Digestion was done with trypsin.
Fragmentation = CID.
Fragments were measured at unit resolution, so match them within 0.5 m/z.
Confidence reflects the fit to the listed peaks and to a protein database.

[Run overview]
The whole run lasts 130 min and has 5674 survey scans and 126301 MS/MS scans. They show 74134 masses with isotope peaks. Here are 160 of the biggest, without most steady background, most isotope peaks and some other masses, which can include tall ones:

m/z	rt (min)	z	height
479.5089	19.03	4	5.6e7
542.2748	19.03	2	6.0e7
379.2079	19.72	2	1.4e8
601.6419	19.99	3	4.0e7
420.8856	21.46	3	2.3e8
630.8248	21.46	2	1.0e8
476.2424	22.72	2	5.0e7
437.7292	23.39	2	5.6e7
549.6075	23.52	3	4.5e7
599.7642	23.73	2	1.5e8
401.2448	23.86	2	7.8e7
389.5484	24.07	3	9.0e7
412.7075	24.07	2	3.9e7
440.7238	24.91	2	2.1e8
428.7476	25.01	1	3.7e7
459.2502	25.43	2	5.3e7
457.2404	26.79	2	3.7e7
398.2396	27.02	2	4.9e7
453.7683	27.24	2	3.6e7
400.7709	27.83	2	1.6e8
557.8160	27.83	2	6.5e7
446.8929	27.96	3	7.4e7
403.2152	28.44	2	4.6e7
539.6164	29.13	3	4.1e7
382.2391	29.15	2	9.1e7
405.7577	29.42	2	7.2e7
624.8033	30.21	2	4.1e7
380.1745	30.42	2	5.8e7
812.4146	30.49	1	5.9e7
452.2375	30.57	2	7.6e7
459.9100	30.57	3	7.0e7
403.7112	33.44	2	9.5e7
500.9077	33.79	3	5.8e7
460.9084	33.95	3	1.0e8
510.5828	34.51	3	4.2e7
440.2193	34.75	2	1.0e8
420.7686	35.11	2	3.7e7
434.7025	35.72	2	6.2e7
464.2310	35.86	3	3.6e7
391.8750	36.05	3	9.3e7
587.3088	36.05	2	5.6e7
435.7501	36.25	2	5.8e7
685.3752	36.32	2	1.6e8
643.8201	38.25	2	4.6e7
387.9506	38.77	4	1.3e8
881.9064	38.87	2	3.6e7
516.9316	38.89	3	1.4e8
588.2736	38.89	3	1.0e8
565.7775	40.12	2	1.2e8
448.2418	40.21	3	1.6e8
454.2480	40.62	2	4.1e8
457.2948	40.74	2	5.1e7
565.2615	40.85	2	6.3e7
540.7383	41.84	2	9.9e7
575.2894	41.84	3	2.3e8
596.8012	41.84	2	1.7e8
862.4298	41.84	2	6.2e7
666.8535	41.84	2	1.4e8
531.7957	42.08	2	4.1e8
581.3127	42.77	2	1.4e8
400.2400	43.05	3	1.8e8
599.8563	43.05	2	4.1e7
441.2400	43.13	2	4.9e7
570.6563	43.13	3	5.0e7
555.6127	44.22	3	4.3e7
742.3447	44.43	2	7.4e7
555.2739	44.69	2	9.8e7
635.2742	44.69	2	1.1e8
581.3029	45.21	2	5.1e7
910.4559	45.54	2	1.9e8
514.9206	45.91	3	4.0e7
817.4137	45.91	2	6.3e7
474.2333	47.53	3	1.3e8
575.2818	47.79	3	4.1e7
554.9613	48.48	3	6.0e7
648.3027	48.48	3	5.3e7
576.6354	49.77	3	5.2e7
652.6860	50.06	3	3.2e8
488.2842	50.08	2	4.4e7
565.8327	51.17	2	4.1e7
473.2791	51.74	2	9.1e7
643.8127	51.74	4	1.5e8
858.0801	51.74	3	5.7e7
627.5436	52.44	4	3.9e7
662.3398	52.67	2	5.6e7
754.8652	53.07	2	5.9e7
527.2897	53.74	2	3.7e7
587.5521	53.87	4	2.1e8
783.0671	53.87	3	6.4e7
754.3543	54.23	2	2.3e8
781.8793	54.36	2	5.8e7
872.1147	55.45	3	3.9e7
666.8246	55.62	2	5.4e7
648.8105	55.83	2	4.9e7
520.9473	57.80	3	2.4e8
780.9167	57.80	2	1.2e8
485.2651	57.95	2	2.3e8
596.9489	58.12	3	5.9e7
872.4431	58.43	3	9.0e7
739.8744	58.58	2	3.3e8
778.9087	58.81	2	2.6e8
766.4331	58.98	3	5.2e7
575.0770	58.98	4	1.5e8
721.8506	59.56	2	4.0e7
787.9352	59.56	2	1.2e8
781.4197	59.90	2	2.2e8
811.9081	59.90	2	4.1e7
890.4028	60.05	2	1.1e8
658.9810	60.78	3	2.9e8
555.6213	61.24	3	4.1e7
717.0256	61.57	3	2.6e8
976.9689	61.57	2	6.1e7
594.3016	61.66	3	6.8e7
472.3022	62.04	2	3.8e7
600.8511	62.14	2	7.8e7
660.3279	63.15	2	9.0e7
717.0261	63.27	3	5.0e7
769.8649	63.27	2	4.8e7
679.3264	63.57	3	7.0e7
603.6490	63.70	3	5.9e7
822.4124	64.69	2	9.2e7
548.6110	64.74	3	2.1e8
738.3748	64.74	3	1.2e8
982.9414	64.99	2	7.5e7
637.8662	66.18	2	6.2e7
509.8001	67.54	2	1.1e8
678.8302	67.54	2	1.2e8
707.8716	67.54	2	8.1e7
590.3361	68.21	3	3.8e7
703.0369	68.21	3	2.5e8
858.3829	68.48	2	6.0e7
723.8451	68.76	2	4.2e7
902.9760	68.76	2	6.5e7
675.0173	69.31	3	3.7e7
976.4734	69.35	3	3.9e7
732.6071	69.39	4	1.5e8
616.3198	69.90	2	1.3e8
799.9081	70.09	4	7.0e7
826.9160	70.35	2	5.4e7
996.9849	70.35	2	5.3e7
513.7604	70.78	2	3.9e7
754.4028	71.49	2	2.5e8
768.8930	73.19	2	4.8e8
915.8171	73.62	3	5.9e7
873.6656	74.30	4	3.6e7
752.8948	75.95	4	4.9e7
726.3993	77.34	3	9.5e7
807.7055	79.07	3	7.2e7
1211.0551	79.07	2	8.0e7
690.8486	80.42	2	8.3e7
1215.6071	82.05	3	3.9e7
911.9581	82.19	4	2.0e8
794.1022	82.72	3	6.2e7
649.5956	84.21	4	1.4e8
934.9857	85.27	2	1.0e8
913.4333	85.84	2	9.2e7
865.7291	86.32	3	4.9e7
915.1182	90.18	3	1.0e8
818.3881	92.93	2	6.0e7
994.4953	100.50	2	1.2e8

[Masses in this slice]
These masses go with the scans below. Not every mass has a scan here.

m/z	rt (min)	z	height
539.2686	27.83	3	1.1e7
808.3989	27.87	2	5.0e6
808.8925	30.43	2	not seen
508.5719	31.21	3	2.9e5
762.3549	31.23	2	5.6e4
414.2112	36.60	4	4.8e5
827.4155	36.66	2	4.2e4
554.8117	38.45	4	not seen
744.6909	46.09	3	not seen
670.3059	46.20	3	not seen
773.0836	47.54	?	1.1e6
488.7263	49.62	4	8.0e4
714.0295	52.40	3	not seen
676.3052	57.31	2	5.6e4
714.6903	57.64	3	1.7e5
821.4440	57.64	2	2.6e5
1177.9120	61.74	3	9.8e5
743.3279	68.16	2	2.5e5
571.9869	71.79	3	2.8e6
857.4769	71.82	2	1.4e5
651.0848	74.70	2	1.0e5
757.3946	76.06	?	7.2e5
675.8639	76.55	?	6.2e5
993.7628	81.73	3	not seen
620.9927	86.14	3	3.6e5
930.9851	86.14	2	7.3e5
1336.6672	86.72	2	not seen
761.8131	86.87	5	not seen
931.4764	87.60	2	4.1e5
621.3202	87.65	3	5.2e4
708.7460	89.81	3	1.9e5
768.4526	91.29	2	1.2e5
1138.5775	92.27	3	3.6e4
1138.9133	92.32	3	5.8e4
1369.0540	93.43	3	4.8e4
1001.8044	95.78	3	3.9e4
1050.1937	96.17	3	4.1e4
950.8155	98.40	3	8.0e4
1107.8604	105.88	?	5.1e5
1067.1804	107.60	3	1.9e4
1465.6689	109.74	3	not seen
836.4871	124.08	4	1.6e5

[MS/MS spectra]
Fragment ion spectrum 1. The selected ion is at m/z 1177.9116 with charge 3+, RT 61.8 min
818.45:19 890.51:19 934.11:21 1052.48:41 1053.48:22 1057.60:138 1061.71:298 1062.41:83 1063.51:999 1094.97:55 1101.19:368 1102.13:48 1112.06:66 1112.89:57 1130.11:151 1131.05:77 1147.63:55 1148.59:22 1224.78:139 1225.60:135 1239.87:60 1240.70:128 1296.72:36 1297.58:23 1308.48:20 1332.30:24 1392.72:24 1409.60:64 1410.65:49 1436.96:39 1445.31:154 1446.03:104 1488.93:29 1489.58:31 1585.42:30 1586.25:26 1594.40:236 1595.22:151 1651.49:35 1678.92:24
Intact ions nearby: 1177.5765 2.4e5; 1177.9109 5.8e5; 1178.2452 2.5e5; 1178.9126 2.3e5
Plausible peptides:
1. VMLPNSPEALGQATPGTSSGPGASSGPGGDHSELIVR selected as M+1 | fairly high
Fragment annotation: 934.11 [y20^2], 1061.71 [y23^2], 1063.51 [y34^3], 1101.19 [y35^3], 1112.06 [y24^2], 1147.63 [y25^2], 1224.78 [b27^2], 1296.72 [y28^2], 1308.48 [b13], 1332.30 [y29^2], 1409.60 [b14], 1445.31 [y31^2], 1594.40 [y34^2], 1678.92 [b36^2]

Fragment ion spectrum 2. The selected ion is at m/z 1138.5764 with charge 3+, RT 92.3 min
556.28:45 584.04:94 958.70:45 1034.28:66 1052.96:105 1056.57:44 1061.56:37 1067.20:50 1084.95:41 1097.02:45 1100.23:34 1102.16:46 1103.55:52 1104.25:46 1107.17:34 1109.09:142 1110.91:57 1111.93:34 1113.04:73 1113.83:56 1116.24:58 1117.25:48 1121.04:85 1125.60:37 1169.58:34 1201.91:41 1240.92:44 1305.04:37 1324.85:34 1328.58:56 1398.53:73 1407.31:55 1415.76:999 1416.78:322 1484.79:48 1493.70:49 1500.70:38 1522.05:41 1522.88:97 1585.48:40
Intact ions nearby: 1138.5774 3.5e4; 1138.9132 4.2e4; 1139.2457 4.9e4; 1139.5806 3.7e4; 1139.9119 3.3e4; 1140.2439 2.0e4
Plausible peptides:
1. WALGGVPLQC[+57.0215]NEMNDITVEQGTLYLLTLHK | low
Fragment annotation: 556.28 [a6], 584.04 [b6], 1052.96 [y28^3], 1109.09 [y19^2], 1415.76 [y12], 1416.78 [y12 iso1], 1484.79 [y26-H2O^2], 1493.70 [y26^2]

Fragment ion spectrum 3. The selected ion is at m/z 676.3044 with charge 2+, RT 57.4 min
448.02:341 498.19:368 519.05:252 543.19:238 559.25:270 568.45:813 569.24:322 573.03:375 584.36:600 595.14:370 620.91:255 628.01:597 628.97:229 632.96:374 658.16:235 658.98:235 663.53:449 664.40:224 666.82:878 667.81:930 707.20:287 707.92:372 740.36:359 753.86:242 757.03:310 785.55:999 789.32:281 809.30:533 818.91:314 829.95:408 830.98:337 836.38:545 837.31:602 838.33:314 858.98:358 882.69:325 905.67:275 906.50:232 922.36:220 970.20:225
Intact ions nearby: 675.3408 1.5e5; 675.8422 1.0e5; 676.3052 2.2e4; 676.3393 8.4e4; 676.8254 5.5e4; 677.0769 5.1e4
Plausible peptides: unassigned

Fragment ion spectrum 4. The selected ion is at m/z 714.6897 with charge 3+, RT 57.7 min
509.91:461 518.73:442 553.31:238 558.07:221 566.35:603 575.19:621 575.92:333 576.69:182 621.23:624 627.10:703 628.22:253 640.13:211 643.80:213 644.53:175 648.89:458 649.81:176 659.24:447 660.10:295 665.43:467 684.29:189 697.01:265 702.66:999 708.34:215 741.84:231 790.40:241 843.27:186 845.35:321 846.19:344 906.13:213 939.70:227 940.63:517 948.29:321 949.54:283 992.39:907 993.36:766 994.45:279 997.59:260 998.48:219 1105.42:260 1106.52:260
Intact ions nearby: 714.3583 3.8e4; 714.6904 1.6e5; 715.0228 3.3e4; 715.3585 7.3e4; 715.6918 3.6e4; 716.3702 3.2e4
Plausible peptides:
1. FN[+0.9840]GGGHINHTIFWTNLSPK selected as M+1 | fairly high
Fragment annotation: 518.73 [b10^2], 553.31 [y9^2], 558.07 [y5], 575.19 [b11^2], 627.10 [y17^3], 648.89 [b12^2], 659.24 [y6], 665.43 [y18^3], 684.29 [b7], 708.34 [precursor-H2O^3], 741.84 [b13^2], 845.35 [y7], 906.13 [b16^2], 992.39 [y8], 997.59 [y18^2], 1105.42 [y9]

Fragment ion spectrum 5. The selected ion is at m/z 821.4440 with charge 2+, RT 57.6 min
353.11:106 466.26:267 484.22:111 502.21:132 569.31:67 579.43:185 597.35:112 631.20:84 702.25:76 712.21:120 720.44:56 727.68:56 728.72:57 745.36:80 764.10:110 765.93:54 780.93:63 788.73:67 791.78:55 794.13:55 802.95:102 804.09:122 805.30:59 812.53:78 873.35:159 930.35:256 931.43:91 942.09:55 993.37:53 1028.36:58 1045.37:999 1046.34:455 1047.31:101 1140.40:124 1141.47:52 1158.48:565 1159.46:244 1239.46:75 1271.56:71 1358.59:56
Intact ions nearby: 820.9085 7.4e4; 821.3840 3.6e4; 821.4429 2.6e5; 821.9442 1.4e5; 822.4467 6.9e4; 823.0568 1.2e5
Plausible peptides:
1. LGISILN[+0.9840]GGNAEVQQK | high
Fragment annotation: 353.11 [b4-H2O], 466.26 [b5-H2O], 484.22 [b5], 502.21 [y4], 569.31 [a6], 597.35 [b6], 631.20 [y5], 702.25 [y6], 712.21 [b7], 812.53 [precursor-H2O^2], 873.35 [y8], 930.35 [y9], 931.43 [y9 iso1], 993.37 [b11-H2O], 1028.36 [y10-NH3], 1045.37 [y10], 1046.34 [y10 iso1], 1140.40 [b12], 1158.48 [y11], 1159.46 [y11 iso1], 1239.46 [b13], 1271.56 [y12], 1358.59 [y13]

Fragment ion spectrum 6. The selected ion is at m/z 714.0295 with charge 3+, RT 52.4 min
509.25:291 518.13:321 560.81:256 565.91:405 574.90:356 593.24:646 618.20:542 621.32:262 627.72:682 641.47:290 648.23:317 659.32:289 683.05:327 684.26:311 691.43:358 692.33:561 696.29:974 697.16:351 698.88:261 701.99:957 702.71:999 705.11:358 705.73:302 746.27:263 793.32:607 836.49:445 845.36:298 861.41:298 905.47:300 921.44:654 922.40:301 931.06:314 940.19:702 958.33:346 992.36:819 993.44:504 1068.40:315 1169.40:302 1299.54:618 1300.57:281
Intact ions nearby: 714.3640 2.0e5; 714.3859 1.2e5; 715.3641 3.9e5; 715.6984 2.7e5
Plausible peptides:
1. FNGGGHINHTIFWTNLSPK | fairly high
Fragment annotation: 509.25 [b10-H2O^2], 518.13 [b10^2], 574.90 [b11^2], 621.32 [y17-H2O^3 or y17-NH3^3], 641.47 [y6-H2O], 648.23 [b12^2], 659.32 [y6], 845.36 [y7], 905.47 [b16^2], 940.19 [y17^2], 992.36 [y8], 993.44 [y8 iso1]

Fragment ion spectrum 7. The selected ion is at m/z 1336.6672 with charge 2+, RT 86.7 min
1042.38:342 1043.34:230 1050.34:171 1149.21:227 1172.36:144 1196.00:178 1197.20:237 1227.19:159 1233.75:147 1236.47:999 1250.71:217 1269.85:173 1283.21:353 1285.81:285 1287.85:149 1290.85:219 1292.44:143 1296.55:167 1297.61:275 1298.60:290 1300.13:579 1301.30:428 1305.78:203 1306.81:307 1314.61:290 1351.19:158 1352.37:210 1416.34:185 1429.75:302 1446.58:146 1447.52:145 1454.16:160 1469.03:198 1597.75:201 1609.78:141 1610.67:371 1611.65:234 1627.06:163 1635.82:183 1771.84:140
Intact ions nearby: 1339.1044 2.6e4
Plausible peptides: not identified

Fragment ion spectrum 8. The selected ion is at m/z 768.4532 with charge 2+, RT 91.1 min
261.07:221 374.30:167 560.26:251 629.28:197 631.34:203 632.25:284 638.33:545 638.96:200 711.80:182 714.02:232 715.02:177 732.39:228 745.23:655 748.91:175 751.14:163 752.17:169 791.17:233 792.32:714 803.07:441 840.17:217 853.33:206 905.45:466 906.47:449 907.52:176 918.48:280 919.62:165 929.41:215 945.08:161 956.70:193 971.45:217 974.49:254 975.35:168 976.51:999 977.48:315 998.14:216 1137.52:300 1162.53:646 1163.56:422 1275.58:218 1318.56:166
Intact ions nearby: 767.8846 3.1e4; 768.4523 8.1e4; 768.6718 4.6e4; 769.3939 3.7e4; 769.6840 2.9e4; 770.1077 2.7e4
Plausible peptides:
1. LFLWGQALYIIAK | high
Fragment annotation: 261.07 [b2], 374.30 [b3], 560.26 [b4], 638.33 [y11^2], 711.80 [y12^2], 745.23 [b6], 929.41 [b8], 976.51 [y9], 977.48 [y9 iso1], 1162.53 [y10], 1163.56 [y10 iso1], 1275.58 [y11], 1318.56 [b11]

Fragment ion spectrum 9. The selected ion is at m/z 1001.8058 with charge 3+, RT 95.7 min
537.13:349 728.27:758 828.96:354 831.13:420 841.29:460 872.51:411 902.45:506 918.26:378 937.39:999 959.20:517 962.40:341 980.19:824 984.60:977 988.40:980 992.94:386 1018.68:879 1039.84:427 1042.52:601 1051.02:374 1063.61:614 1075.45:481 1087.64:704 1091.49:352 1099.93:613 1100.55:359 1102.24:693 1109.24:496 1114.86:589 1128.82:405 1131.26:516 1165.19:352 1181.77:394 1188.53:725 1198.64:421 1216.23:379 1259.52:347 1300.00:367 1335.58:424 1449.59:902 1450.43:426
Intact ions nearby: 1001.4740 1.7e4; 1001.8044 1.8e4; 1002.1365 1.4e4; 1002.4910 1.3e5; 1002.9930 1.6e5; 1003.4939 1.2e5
Plausible peptides: unknown

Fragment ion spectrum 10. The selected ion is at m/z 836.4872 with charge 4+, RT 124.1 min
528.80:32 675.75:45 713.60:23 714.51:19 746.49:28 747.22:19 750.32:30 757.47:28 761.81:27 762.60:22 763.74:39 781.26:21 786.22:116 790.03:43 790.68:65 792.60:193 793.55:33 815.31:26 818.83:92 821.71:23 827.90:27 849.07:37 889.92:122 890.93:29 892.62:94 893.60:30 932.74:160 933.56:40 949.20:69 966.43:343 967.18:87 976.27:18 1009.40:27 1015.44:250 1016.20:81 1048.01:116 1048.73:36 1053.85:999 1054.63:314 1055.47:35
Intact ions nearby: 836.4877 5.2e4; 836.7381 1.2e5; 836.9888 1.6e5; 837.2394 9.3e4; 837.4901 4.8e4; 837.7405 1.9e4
Plausible peptides:
1. ALDFTQWLMVLKISLPVIGLDELLKFIAR | high
Fragment annotation: 792.60 [y14^2], 849.07 [y15^2], 889.92 [y23^3], 892.62 [y16^2], 932.74 [y24^3], 949.20 [y17^2], 966.43 [y25^3], 1015.44 [y26^3], 1053.85 [y27^3]

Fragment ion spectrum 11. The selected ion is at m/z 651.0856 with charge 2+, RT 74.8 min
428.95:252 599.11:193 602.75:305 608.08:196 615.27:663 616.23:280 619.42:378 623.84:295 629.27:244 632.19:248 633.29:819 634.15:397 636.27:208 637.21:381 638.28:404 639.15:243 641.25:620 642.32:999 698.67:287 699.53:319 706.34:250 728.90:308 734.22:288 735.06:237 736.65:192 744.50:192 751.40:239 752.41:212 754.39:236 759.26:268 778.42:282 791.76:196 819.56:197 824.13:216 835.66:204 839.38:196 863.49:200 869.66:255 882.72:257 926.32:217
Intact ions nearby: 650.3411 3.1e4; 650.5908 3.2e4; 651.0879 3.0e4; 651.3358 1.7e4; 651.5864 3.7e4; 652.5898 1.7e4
Plausible peptides: no reliable match

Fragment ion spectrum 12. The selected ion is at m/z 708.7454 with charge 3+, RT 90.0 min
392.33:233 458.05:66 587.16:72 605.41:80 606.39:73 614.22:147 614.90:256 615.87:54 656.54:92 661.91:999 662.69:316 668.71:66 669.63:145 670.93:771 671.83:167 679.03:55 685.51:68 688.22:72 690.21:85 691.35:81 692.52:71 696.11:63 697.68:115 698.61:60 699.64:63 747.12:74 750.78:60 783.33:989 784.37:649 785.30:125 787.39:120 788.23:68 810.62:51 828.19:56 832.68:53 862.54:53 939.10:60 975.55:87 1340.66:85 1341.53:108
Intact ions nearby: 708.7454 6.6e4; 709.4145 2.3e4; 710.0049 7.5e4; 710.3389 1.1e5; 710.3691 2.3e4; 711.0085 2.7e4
Plausible peptides:
1. GIFEALRPLETLPVEGLIR selected as M+1 | low
Fragment annotation: 392.33 [y7^2], 458.05 [y4], 587.16 [y5], 605.41 [b11-H2O^2], 614.22 [b11^2], 661.91 [b12-H2O^2], 668.71 [y12^2], 670.93 [b12^2], 747.12 [y13^2], 783.33 [y7], 784.37 [y7 iso1], 787.39 [b7], 788.23 [b7 iso1], 975.55 [b18^2], 1340.66 [b12]

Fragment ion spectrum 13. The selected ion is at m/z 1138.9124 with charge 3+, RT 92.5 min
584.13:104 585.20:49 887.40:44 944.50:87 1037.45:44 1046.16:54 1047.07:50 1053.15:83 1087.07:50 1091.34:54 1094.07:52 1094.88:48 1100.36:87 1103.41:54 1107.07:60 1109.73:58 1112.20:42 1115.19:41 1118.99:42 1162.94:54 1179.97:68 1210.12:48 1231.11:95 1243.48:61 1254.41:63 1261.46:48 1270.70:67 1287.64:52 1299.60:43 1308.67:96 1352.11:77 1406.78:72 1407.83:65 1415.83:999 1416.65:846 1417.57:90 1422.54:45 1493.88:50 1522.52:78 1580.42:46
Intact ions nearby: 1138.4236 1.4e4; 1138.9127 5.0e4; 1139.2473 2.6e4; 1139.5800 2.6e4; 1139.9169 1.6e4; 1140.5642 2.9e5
Plausible peptides:
1. WALGGVPLQC[+57.0215]NEMNDITVEQGTLYLLTLHK selected as M+1 | very low
2. WALGGVPLQC[+57.0215]NEMNDITVEQ[+0.9840]GTLYLLTLHK | very low
Fragment annotation under the best match: 584.13 [b6], 585.20 [b6 iso1], 887.40 [y7], 944.50 [y24^3], 1053.15 [y28^3], 1109.73 [y19^2], 1308.67 [b12-NH3], 1406.78 [y24-H2O^2], 1415.83 [y12], 1416.65 [y12 iso1], 1493.88 [y26^2], 1522.52 [y27^2]

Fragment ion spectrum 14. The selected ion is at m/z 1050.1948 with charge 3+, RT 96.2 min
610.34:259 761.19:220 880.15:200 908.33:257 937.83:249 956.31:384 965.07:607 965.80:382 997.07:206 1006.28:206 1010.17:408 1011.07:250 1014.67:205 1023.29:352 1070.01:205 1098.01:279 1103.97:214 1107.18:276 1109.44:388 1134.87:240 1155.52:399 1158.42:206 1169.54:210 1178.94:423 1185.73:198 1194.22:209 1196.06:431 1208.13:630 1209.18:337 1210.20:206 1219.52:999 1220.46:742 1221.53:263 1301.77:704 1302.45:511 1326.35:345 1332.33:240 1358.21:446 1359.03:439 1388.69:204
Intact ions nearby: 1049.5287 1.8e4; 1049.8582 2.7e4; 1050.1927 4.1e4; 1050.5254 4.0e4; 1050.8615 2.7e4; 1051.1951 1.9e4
Plausible peptides:
1. FDGILGMGYPHISVNN[+0.9840]VLPVFDNLMQQK selected as M+1 | low
2. FDGILGMGYPHISVN[+0.9840]NVLPVFDNLMQQK selected as M+1 | low
Fragment annotation under the best match: 610.34 [y10^2], 761.19 [y6], 908.33 [b17^2], 965.07 [b18^2], 1023.29 [y8], 1098.01 [y19^2], 1178.94 [y20^2], 1194.22 [b22^2], 1219.52 [y10], 1220.46 [y10 iso1], 1301.77 [y23^2], 1358.21 [y24^2], 1388.69 [b13]

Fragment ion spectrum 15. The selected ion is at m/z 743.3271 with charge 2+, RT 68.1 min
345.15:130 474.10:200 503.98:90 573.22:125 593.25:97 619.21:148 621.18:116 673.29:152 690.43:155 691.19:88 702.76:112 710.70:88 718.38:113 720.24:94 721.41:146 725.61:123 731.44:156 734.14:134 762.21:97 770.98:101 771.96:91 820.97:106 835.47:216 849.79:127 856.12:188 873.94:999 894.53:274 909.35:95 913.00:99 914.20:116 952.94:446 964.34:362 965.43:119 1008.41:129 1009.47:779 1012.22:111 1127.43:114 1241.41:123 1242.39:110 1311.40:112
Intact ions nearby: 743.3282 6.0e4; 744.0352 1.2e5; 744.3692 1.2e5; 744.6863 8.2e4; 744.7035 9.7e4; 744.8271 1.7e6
Plausible peptides:
1. DQ[+0.9840]GGYEDFVEGLR | fairly high
Fragment annotation: 345.15 [y3], 474.10 [y4], 503.98 [b5-H2O], 573.22 [y5], 621.18 [y11^2], 720.24 [y6], 734.14 [precursor-H2O^2], 835.47 [y7], 964.34 [y8], 965.43 [y8 iso1], 1012.22 [b9], 1127.43 [y9], 1241.41 [y11], 1242.39 [y11 iso1], 1311.40 [b12]

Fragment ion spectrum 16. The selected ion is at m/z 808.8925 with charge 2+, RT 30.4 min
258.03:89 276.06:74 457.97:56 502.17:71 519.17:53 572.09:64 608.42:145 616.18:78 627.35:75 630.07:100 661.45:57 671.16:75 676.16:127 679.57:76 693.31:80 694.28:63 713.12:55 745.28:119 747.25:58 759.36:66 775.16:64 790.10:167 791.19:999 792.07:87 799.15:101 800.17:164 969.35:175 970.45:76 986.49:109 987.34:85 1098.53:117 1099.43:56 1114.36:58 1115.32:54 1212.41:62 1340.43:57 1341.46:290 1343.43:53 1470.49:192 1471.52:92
Plausible peptides:
1. VRELENEVENEQ[+0.9840]K | high
Fragment annotation: 258.03 [y2-H2O], 276.06 [y2], 502.17 [y4-NH3], 519.17 [y4], 627.35 [b5], 630.07 [y5-H2O], 747.25 [y6], 759.36 [y12^2], 969.35 [b8], 970.45 [b8 iso1], 1098.53 [b9], 1099.43 [b9 iso1], 1212.41 [b10], 1341.46 [b11], 1343.43 [y11-H2O], 1470.49 [b12], 1471.52 [b12 iso1]

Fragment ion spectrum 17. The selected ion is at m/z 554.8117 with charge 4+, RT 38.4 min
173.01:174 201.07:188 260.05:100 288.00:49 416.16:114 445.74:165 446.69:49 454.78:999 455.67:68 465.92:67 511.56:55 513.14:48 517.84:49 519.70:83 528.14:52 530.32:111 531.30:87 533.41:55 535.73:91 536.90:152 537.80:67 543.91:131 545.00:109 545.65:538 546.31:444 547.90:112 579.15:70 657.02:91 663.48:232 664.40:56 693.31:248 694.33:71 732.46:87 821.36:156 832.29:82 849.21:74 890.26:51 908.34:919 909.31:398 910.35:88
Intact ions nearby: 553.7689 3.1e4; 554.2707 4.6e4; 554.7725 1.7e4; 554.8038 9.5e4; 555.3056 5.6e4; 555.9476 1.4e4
Plausible peptides:
1. QLWFRGLRTQVTAEELLR | fairly high
Fragment annotation: 201.07 [y3^2], 416.16 [y7^2], 465.92 [y8^2], 530.32 [y4], 693.31 [b11^2], 821.36 [y14^2], 908.34 [b15^2]

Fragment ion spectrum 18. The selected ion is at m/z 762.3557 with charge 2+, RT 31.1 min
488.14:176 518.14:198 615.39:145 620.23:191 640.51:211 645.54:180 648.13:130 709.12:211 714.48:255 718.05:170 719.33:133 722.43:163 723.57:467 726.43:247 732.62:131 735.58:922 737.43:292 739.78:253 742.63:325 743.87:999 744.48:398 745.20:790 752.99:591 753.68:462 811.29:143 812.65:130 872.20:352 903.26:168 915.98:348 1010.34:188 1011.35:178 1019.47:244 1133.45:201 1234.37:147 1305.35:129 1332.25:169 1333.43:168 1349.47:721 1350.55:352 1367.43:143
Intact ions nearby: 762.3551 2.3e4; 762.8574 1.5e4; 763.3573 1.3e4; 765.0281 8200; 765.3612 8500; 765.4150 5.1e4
Plausible peptides:
1. RNNEMVQFNTDR | high
Fragment annotation: 488.14 [y4-NH3], 744.48 [b6], 752.99 [precursor-H2O^2], 872.20 [b7], 1010.34 [y8], 1019.47 [b8], 1133.45 [b9], 1234.37 [b10], 1349.47 [b11], 1350.55 [b11 iso1], 1367.43 [y11]

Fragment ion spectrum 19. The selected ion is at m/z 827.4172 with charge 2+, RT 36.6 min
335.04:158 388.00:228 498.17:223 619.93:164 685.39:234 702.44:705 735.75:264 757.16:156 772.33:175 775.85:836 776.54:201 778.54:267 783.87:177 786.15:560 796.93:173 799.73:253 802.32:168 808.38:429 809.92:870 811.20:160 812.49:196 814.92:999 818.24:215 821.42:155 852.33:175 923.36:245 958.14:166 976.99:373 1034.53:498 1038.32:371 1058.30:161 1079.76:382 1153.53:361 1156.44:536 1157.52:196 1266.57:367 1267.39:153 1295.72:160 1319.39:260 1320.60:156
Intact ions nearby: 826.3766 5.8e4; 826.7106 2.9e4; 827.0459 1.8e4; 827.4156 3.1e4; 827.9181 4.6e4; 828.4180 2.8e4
Plausible peptides:
1. SYHIDADRVVYSTK | high
Fragment annotation: 335.04 [y3], 388.00 [b3], 498.17 [y4], 702.44 [y12^2], 783.87 [y13^2], 802.32 [b7], 818.24 [precursor-H2O^2], 852.33 [y7], 1038.32 [y9], 1153.53 [y10], 1156.44 [b10], 1157.52 [b10 iso1], 1266.57 [y11], 1267.39 [y11 iso1], 1319.39 [b11]

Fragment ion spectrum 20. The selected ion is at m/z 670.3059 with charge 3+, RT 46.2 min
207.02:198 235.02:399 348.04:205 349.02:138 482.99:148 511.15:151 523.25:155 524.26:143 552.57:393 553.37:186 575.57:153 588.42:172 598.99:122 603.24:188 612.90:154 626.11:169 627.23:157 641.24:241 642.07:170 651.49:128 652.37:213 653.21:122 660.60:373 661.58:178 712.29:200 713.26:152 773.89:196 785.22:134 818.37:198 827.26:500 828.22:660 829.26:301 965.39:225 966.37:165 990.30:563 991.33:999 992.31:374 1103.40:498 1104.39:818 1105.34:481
Plausible peptides:
1. YGNKPEDC[+57.0215]PYLWAHMK | fairly high
Fragment annotation: 482.99 [b8^2], 523.25 [y8^2], 603.24 [y9^2], 612.90 [b10^2], 660.60 [y10^2 or b11-H2O^2], 773.89 [y12^2], 785.22 [y6]

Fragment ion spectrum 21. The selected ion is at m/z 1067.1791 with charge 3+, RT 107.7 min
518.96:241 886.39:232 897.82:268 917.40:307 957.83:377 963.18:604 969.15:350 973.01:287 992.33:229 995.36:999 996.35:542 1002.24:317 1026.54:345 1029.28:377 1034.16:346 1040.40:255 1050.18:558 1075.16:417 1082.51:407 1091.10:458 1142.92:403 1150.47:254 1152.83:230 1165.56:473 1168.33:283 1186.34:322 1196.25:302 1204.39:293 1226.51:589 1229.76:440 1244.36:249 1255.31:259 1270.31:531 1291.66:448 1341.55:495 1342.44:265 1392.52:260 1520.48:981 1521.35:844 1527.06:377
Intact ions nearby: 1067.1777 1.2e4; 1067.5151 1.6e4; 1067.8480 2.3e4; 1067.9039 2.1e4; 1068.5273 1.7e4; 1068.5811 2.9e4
Plausible peptides:
1. NYDGDVQSDILAQGFGSLGLMTSVLVCPDGK | low
Fragment annotation: 518.96 [y5], 917.40 [y9], 1082.51 [b21-H2O^2], 1204.39 [y24^2], 1291.66 [b12 or b25^2], 1341.55 [b26^2], 1392.52 [b27^2], 1527.06 [b30^2]

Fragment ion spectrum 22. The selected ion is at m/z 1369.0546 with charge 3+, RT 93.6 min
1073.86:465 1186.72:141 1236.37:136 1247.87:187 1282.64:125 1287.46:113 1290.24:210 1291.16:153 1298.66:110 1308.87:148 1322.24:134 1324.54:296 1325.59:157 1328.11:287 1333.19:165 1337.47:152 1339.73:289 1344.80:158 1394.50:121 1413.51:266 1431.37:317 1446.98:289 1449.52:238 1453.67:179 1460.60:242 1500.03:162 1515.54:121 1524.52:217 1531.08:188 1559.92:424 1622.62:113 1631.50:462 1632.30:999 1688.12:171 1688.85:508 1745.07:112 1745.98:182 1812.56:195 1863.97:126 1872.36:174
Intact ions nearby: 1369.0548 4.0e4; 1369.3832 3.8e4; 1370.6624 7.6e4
Plausible peptides:
1. SFQGPVLIGSAQGGVN[+0.9840]IEDVAAENPEAIVKEPIDIVEGIK selected as M+1 | low
2. SFQGPVLIGSAQ[+0.9840]GGVNIEDVAAENPEAIVKEPIDIVEGIK selected as M+1 | very low
Fragment annotation under the best match: 1339.73 [y12], 1431.37 [y27^2], 1460.60 [y28^2], 1524.52 [y29^2], 1559.92 [y30^2], 1632.30 [y32^2], 1688.85 [y33^2], 1745.07 [y34^2], 1863.97 [y17]

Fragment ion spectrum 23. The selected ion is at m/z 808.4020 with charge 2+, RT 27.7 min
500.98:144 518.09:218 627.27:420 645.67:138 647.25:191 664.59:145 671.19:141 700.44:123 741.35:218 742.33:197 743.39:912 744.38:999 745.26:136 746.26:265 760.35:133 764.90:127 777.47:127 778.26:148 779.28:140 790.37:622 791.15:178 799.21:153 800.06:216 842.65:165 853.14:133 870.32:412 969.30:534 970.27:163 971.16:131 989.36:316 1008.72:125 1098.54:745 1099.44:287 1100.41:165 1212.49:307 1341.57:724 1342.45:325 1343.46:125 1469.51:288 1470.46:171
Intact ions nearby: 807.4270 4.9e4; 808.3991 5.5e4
Against scan 16, the neutral mass is about 0.98 Da lighter. Shared peaks include scan 16's b5, b8, b9, b10 and b11.
Plausible peptides:
1. VRELENEVENEQK | high
Fragment annotation: 518.09 [y4], 627.27 [b5], 647.25 [y5], 671.19 [b11^2], 741.35 [b6], 746.26 [y6], 799.21 [precursor-H2O^2], 870.32 [b7], 969.30 [b8], 970.27 [b8 iso1], 989.36 [y8], 1098.54 [b9], 1099.44 [b9 iso1], 1212.49 [b10], 1341.57 [b11], 1342.45 [b11 iso1], 1469.51 [b12], 1470.46 [b12 iso1]

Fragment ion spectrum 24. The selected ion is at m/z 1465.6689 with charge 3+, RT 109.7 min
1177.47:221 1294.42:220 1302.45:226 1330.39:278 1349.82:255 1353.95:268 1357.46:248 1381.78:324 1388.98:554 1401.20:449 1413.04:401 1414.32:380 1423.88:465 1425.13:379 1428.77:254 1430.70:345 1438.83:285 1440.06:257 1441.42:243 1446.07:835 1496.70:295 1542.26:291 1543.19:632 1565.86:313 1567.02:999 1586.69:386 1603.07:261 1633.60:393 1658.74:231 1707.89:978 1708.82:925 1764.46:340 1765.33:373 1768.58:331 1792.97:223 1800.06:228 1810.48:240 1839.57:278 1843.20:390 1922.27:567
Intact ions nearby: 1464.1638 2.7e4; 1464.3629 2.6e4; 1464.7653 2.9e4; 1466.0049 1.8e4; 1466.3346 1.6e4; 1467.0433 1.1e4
Plausible peptides: none found

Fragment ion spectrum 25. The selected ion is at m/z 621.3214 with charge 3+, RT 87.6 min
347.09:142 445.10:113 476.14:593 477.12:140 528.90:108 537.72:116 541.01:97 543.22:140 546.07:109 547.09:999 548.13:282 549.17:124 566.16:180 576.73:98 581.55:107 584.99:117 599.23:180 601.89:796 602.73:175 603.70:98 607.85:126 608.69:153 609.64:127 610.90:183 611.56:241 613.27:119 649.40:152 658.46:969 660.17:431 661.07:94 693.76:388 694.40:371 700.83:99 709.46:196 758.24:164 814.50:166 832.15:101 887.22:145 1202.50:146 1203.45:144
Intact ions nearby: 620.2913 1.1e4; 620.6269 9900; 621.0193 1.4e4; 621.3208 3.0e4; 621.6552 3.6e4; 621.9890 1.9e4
Plausible peptides:
1. FSPLTANLMNLLAEN[+0.9840]GR | fairly high
Fragment annotation: 347.09 [y3], 445.10 [b4], 476.14 [y4], 477.12 [y4 iso1], 546.07 [b5], 547.09 [y5], 548.13 [y5 iso1], 566.16 [y10^2], 599.23 [b6-H2O], 601.89 [b11^2], 649.40 [b12-H2O^2], 658.46 [b12^2], 660.17 [y6], 661.07 [y6 iso1], 693.76 [b13^2], 709.46 [y13^2], 758.24 [b14^2], 814.50 [y15^2], 887.22 [y8], 1202.50 [b11]

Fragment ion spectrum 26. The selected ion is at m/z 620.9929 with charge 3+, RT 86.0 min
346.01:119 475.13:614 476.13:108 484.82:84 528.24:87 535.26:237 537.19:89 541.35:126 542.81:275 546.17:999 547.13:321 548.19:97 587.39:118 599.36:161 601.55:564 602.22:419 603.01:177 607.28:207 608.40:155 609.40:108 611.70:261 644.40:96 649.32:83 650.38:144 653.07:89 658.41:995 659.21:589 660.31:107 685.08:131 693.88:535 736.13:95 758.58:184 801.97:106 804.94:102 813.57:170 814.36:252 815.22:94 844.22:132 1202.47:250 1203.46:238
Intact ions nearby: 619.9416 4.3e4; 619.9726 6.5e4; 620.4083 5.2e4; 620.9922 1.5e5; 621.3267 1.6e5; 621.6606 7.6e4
Compared with scan 25, the neutral mass is about 0.99 Da lighter. Shared peaks include that scan's b11, b11^2, b13^2, b14^2 and y15^2.
Plausible peptides:
1. FSPLTANLMNLLAENGR | fairly high
Fragment annotation: 346.01 [y3], 475.13 [y4], 476.13 [y4 iso1], 528.24 [b5-H2O or y5-H2O], 546.17 [y5 or b5], 601.55 [b11^2], 649.32 [b12-H2O^2 or y12-H2O^2], 658.41 [y12^2 or b12^2], 659.21 [y6], 660.31 [y6 iso1], 693.88 [b13^2], 758.58 [b14^2], 804.94 [y15-H2O^2], 814.36 [y15^2], 844.22 [b8 or b16^2], 1202.47 [b11], 1203.46 [b11 iso1]

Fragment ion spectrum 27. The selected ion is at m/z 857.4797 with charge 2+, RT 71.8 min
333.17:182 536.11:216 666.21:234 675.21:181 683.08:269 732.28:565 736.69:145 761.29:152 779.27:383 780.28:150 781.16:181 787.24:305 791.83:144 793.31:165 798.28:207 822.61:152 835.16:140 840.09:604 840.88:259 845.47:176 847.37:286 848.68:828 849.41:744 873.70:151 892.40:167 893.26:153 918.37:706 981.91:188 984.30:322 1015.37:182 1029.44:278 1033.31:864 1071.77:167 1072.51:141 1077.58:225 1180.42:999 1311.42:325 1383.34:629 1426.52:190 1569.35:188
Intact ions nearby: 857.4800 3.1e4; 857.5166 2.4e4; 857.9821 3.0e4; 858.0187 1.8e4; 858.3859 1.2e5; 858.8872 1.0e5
Plausible peptides:
1. QLLNCLHIITLYNR | fairly high
Fragment annotation: 666.21 [y5], 736.69 [y12^2], 761.29 [y6-H2O], 779.27 [y6], 780.28 [y6 iso1], 793.31 [y13^2], 848.68 [precursor-H2O^2], 849.41 [precursor-NH3^2], 892.40 [y7], 918.37 [b8-NH3], 1029.44 [y8]

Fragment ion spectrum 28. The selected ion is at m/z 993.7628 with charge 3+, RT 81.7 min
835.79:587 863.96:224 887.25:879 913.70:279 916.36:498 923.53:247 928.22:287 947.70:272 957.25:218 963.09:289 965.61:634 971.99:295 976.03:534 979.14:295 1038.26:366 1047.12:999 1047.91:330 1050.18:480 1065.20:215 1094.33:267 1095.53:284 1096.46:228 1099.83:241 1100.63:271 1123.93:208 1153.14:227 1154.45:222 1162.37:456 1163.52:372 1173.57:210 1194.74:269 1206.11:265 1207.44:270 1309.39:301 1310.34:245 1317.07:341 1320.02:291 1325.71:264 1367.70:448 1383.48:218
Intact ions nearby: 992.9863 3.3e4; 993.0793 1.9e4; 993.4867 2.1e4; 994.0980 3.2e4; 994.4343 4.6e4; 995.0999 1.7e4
Plausible peptides:
1. TLDPDDMVYCGVYDNALDNDNYNLAR | fairly high
Fragment annotation: 835.79 [y14^2], 887.25 [b8], 913.70 [y16^2], 965.61 [y17^2], 1047.12 [y18^2], 1050.18 [b9], 1094.33 [y9], 1162.37 [y20^2], 1207.44 [y10], 1309.39 [b12], 1310.34 [b12 iso1], 1325.71 [y23^2], 1367.70 [b24^2], 1383.48 [y24^2]

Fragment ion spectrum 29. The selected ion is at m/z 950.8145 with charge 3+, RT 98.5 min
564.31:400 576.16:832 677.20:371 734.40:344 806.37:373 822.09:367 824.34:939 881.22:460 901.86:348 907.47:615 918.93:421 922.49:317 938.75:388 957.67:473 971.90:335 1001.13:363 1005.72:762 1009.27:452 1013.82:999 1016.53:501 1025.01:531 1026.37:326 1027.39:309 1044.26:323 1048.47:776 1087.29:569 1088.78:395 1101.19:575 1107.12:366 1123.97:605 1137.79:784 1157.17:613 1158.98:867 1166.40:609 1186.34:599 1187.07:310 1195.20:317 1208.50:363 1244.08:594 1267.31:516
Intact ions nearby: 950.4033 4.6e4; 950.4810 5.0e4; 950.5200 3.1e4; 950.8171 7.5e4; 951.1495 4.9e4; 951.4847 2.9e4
Plausible peptides:
1. LFENQLSGPESIVNIGDVLFTGTADGR selected as M+1 | low
2. LFEN[+0.9840]QLSGPESIVNIGDVLFTGTADGR | very low
3. LFENQ[+0.9840]LSGPESIVNIGDVLFTGTADGR | very low
Fragment annotation under the best match: 576.16 [y6], 677.20 [y7], 824.34 [y8], 907.47 [b17^2], 1013.82 [b19^2], 1087.29 [b20^2], 1137.79 [b21^2], 1166.40 [b22^2], 1208.50 [y12]

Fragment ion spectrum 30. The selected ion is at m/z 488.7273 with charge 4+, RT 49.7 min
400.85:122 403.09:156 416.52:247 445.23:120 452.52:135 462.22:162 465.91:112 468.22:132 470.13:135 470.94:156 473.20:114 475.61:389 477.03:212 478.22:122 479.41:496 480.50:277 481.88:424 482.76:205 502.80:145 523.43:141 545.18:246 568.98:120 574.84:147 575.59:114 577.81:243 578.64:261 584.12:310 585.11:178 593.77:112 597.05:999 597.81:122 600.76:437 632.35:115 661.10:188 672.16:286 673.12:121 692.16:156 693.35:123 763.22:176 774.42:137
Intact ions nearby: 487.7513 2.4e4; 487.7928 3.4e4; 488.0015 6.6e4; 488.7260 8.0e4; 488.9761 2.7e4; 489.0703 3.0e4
Against scan 20, the neutral mass is about 57.02 Da lighter. Recurring here: scan 20's y8^2. Shifted by that mass, divided by the ion's charge: scan 20's b10^2 to 584.12, y9^2 to 574.84.
Plausible peptides:
1. YGNKPEDCPYLWAHMK | high
Fragment annotation: 445.23 [b4-H2O or b8-H2O^2], 502.80 [b9^2], 523.43 [y8^2], 574.84 [y9^2], 584.12 [b10^2], 597.05 [y15^3], 672.16 [y5 or b6-NH3]

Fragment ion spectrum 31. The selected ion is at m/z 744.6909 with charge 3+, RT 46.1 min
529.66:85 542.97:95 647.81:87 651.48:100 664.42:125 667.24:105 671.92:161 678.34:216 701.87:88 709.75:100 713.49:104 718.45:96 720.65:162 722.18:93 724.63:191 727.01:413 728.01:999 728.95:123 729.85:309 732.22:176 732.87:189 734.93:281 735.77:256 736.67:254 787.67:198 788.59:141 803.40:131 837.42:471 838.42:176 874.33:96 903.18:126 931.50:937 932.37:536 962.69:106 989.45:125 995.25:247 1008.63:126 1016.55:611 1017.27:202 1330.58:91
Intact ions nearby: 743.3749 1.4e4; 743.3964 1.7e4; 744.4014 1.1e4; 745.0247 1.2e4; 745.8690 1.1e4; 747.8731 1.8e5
Plausible peptides:
1. AEGLGMVN[+0.9840]EDGTVINRQNGEK | medium
2. AEGLGMVNEDGTVINRQN[+0.9840]GEK | very low
Fragment annotation under the best match: 678.34 [y19^3], 837.42 [y15^2], 903.18 [y16^2], 931.50 [y17^2], 1016.55 [y19^2], 1017.27 [b10], 1330.58 [y12]

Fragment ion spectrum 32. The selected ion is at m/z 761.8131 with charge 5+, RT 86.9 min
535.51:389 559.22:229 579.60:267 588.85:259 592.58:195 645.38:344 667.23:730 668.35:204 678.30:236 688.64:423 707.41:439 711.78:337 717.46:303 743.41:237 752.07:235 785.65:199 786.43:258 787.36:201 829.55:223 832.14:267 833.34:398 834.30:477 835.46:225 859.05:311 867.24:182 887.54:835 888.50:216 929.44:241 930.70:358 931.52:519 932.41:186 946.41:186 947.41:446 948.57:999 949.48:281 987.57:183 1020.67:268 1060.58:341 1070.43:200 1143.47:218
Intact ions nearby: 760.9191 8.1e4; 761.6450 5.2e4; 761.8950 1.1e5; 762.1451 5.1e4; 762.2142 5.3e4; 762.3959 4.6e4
Plausible peptides:
1. LPPGVDPAAVTSALSPEGVLSIQATPASAQAQLPSPPAAK | low
Fragment annotation: 667.23 [y7], 668.35 [y7 iso1], 717.46 [y15^2]

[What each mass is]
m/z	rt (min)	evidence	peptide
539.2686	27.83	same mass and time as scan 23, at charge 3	VRELENEVENEQK
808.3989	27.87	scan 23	VRELENEVENEQK
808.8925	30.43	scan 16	VRELENEVENEQ[+0.9840]K
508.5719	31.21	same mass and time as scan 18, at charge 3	RNNEMVQFNTDR
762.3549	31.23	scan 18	RNNEMVQFNTDR
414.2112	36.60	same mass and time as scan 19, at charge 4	SYHIDADRVVYSTK
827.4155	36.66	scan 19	SYHIDADRVVYSTK
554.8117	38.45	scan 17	QLWFRGLRTQVTAEELLR
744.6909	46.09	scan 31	AEGLGMVN[+0.9840]EDGTVINRQNGEK (uncertain)
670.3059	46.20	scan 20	YGNKPEDC[+57.0215]PYLWAHMK
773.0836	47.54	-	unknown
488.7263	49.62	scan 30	YGNKPEDCPYLWAHMK
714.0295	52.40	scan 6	FNGGGHINHTIFWTNLSPK
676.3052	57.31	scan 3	unknown
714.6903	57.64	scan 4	FN[+0.9840]GGGHINHTIFWTNLSPK selected as M+1
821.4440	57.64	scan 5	LGISILN[+0.9840]GGNAEVQQK
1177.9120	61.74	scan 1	VMLPNSPEALGQATPGTSSGPGASSGPGGDHSELIVR selected as M+1
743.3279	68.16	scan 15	DQ[+0.9840]GGYEDFVEGLR
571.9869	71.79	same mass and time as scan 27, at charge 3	QLLNCLHIITLYNR
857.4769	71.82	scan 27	QLLNCLHIITLYNR
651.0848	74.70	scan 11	unknown
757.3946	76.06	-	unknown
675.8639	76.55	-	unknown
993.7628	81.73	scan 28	TLDPDDMVYCGVYDNALDNDNYNLAR
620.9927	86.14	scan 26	FSPLTANLMNLLAENGR
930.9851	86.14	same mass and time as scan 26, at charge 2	FSPLTANLMNLLAENGR
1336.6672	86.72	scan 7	unknown
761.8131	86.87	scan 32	LPPGVDPAAVTSALSPEGVLSIQATPASAQAQLPSPPAAK (uncertain)
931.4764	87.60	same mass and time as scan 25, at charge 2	FSPLTANLMNLLAEN[+0.9840]GR
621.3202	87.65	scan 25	FSPLTANLMNLLAEN[+0.9840]GR
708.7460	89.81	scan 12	GIFEALRPLETLPVEGLIR selected as M+1 (only a guess)
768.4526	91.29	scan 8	LFLWGQALYIIAK
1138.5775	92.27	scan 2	WALGGVPLQC[+57.0215]NEMNDITVEQGTLYLLTLHK (uncertain)
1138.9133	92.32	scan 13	WALGGVPLQC[+57.0215]NEMNDITVEQGTLYLLTLHK selected as M+1 (only a guess)
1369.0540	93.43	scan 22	SFQGPVLIGSAQGGVN[+0.9840]IEDVAAENPEAIVKEPIDIVEGIK selected as M+1 (only a guess)
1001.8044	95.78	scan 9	unknown
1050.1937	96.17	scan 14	FDGILGMGYPHISVNN[+0.9840]VLPVFDNLMQQK selected as M+1 (uncertain)
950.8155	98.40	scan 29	LFENQLSGPESIVNIGDVLFTGTADGR selected as M+1 (only a guess)
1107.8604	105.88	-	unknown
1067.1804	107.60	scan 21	NYDGDVQSDILAQGFGSLGLMTSVLVCPDGK (uncertain)
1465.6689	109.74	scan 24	unknown
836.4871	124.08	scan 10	ALDFTQWLMVLKISLPVIGLDELLKFIAR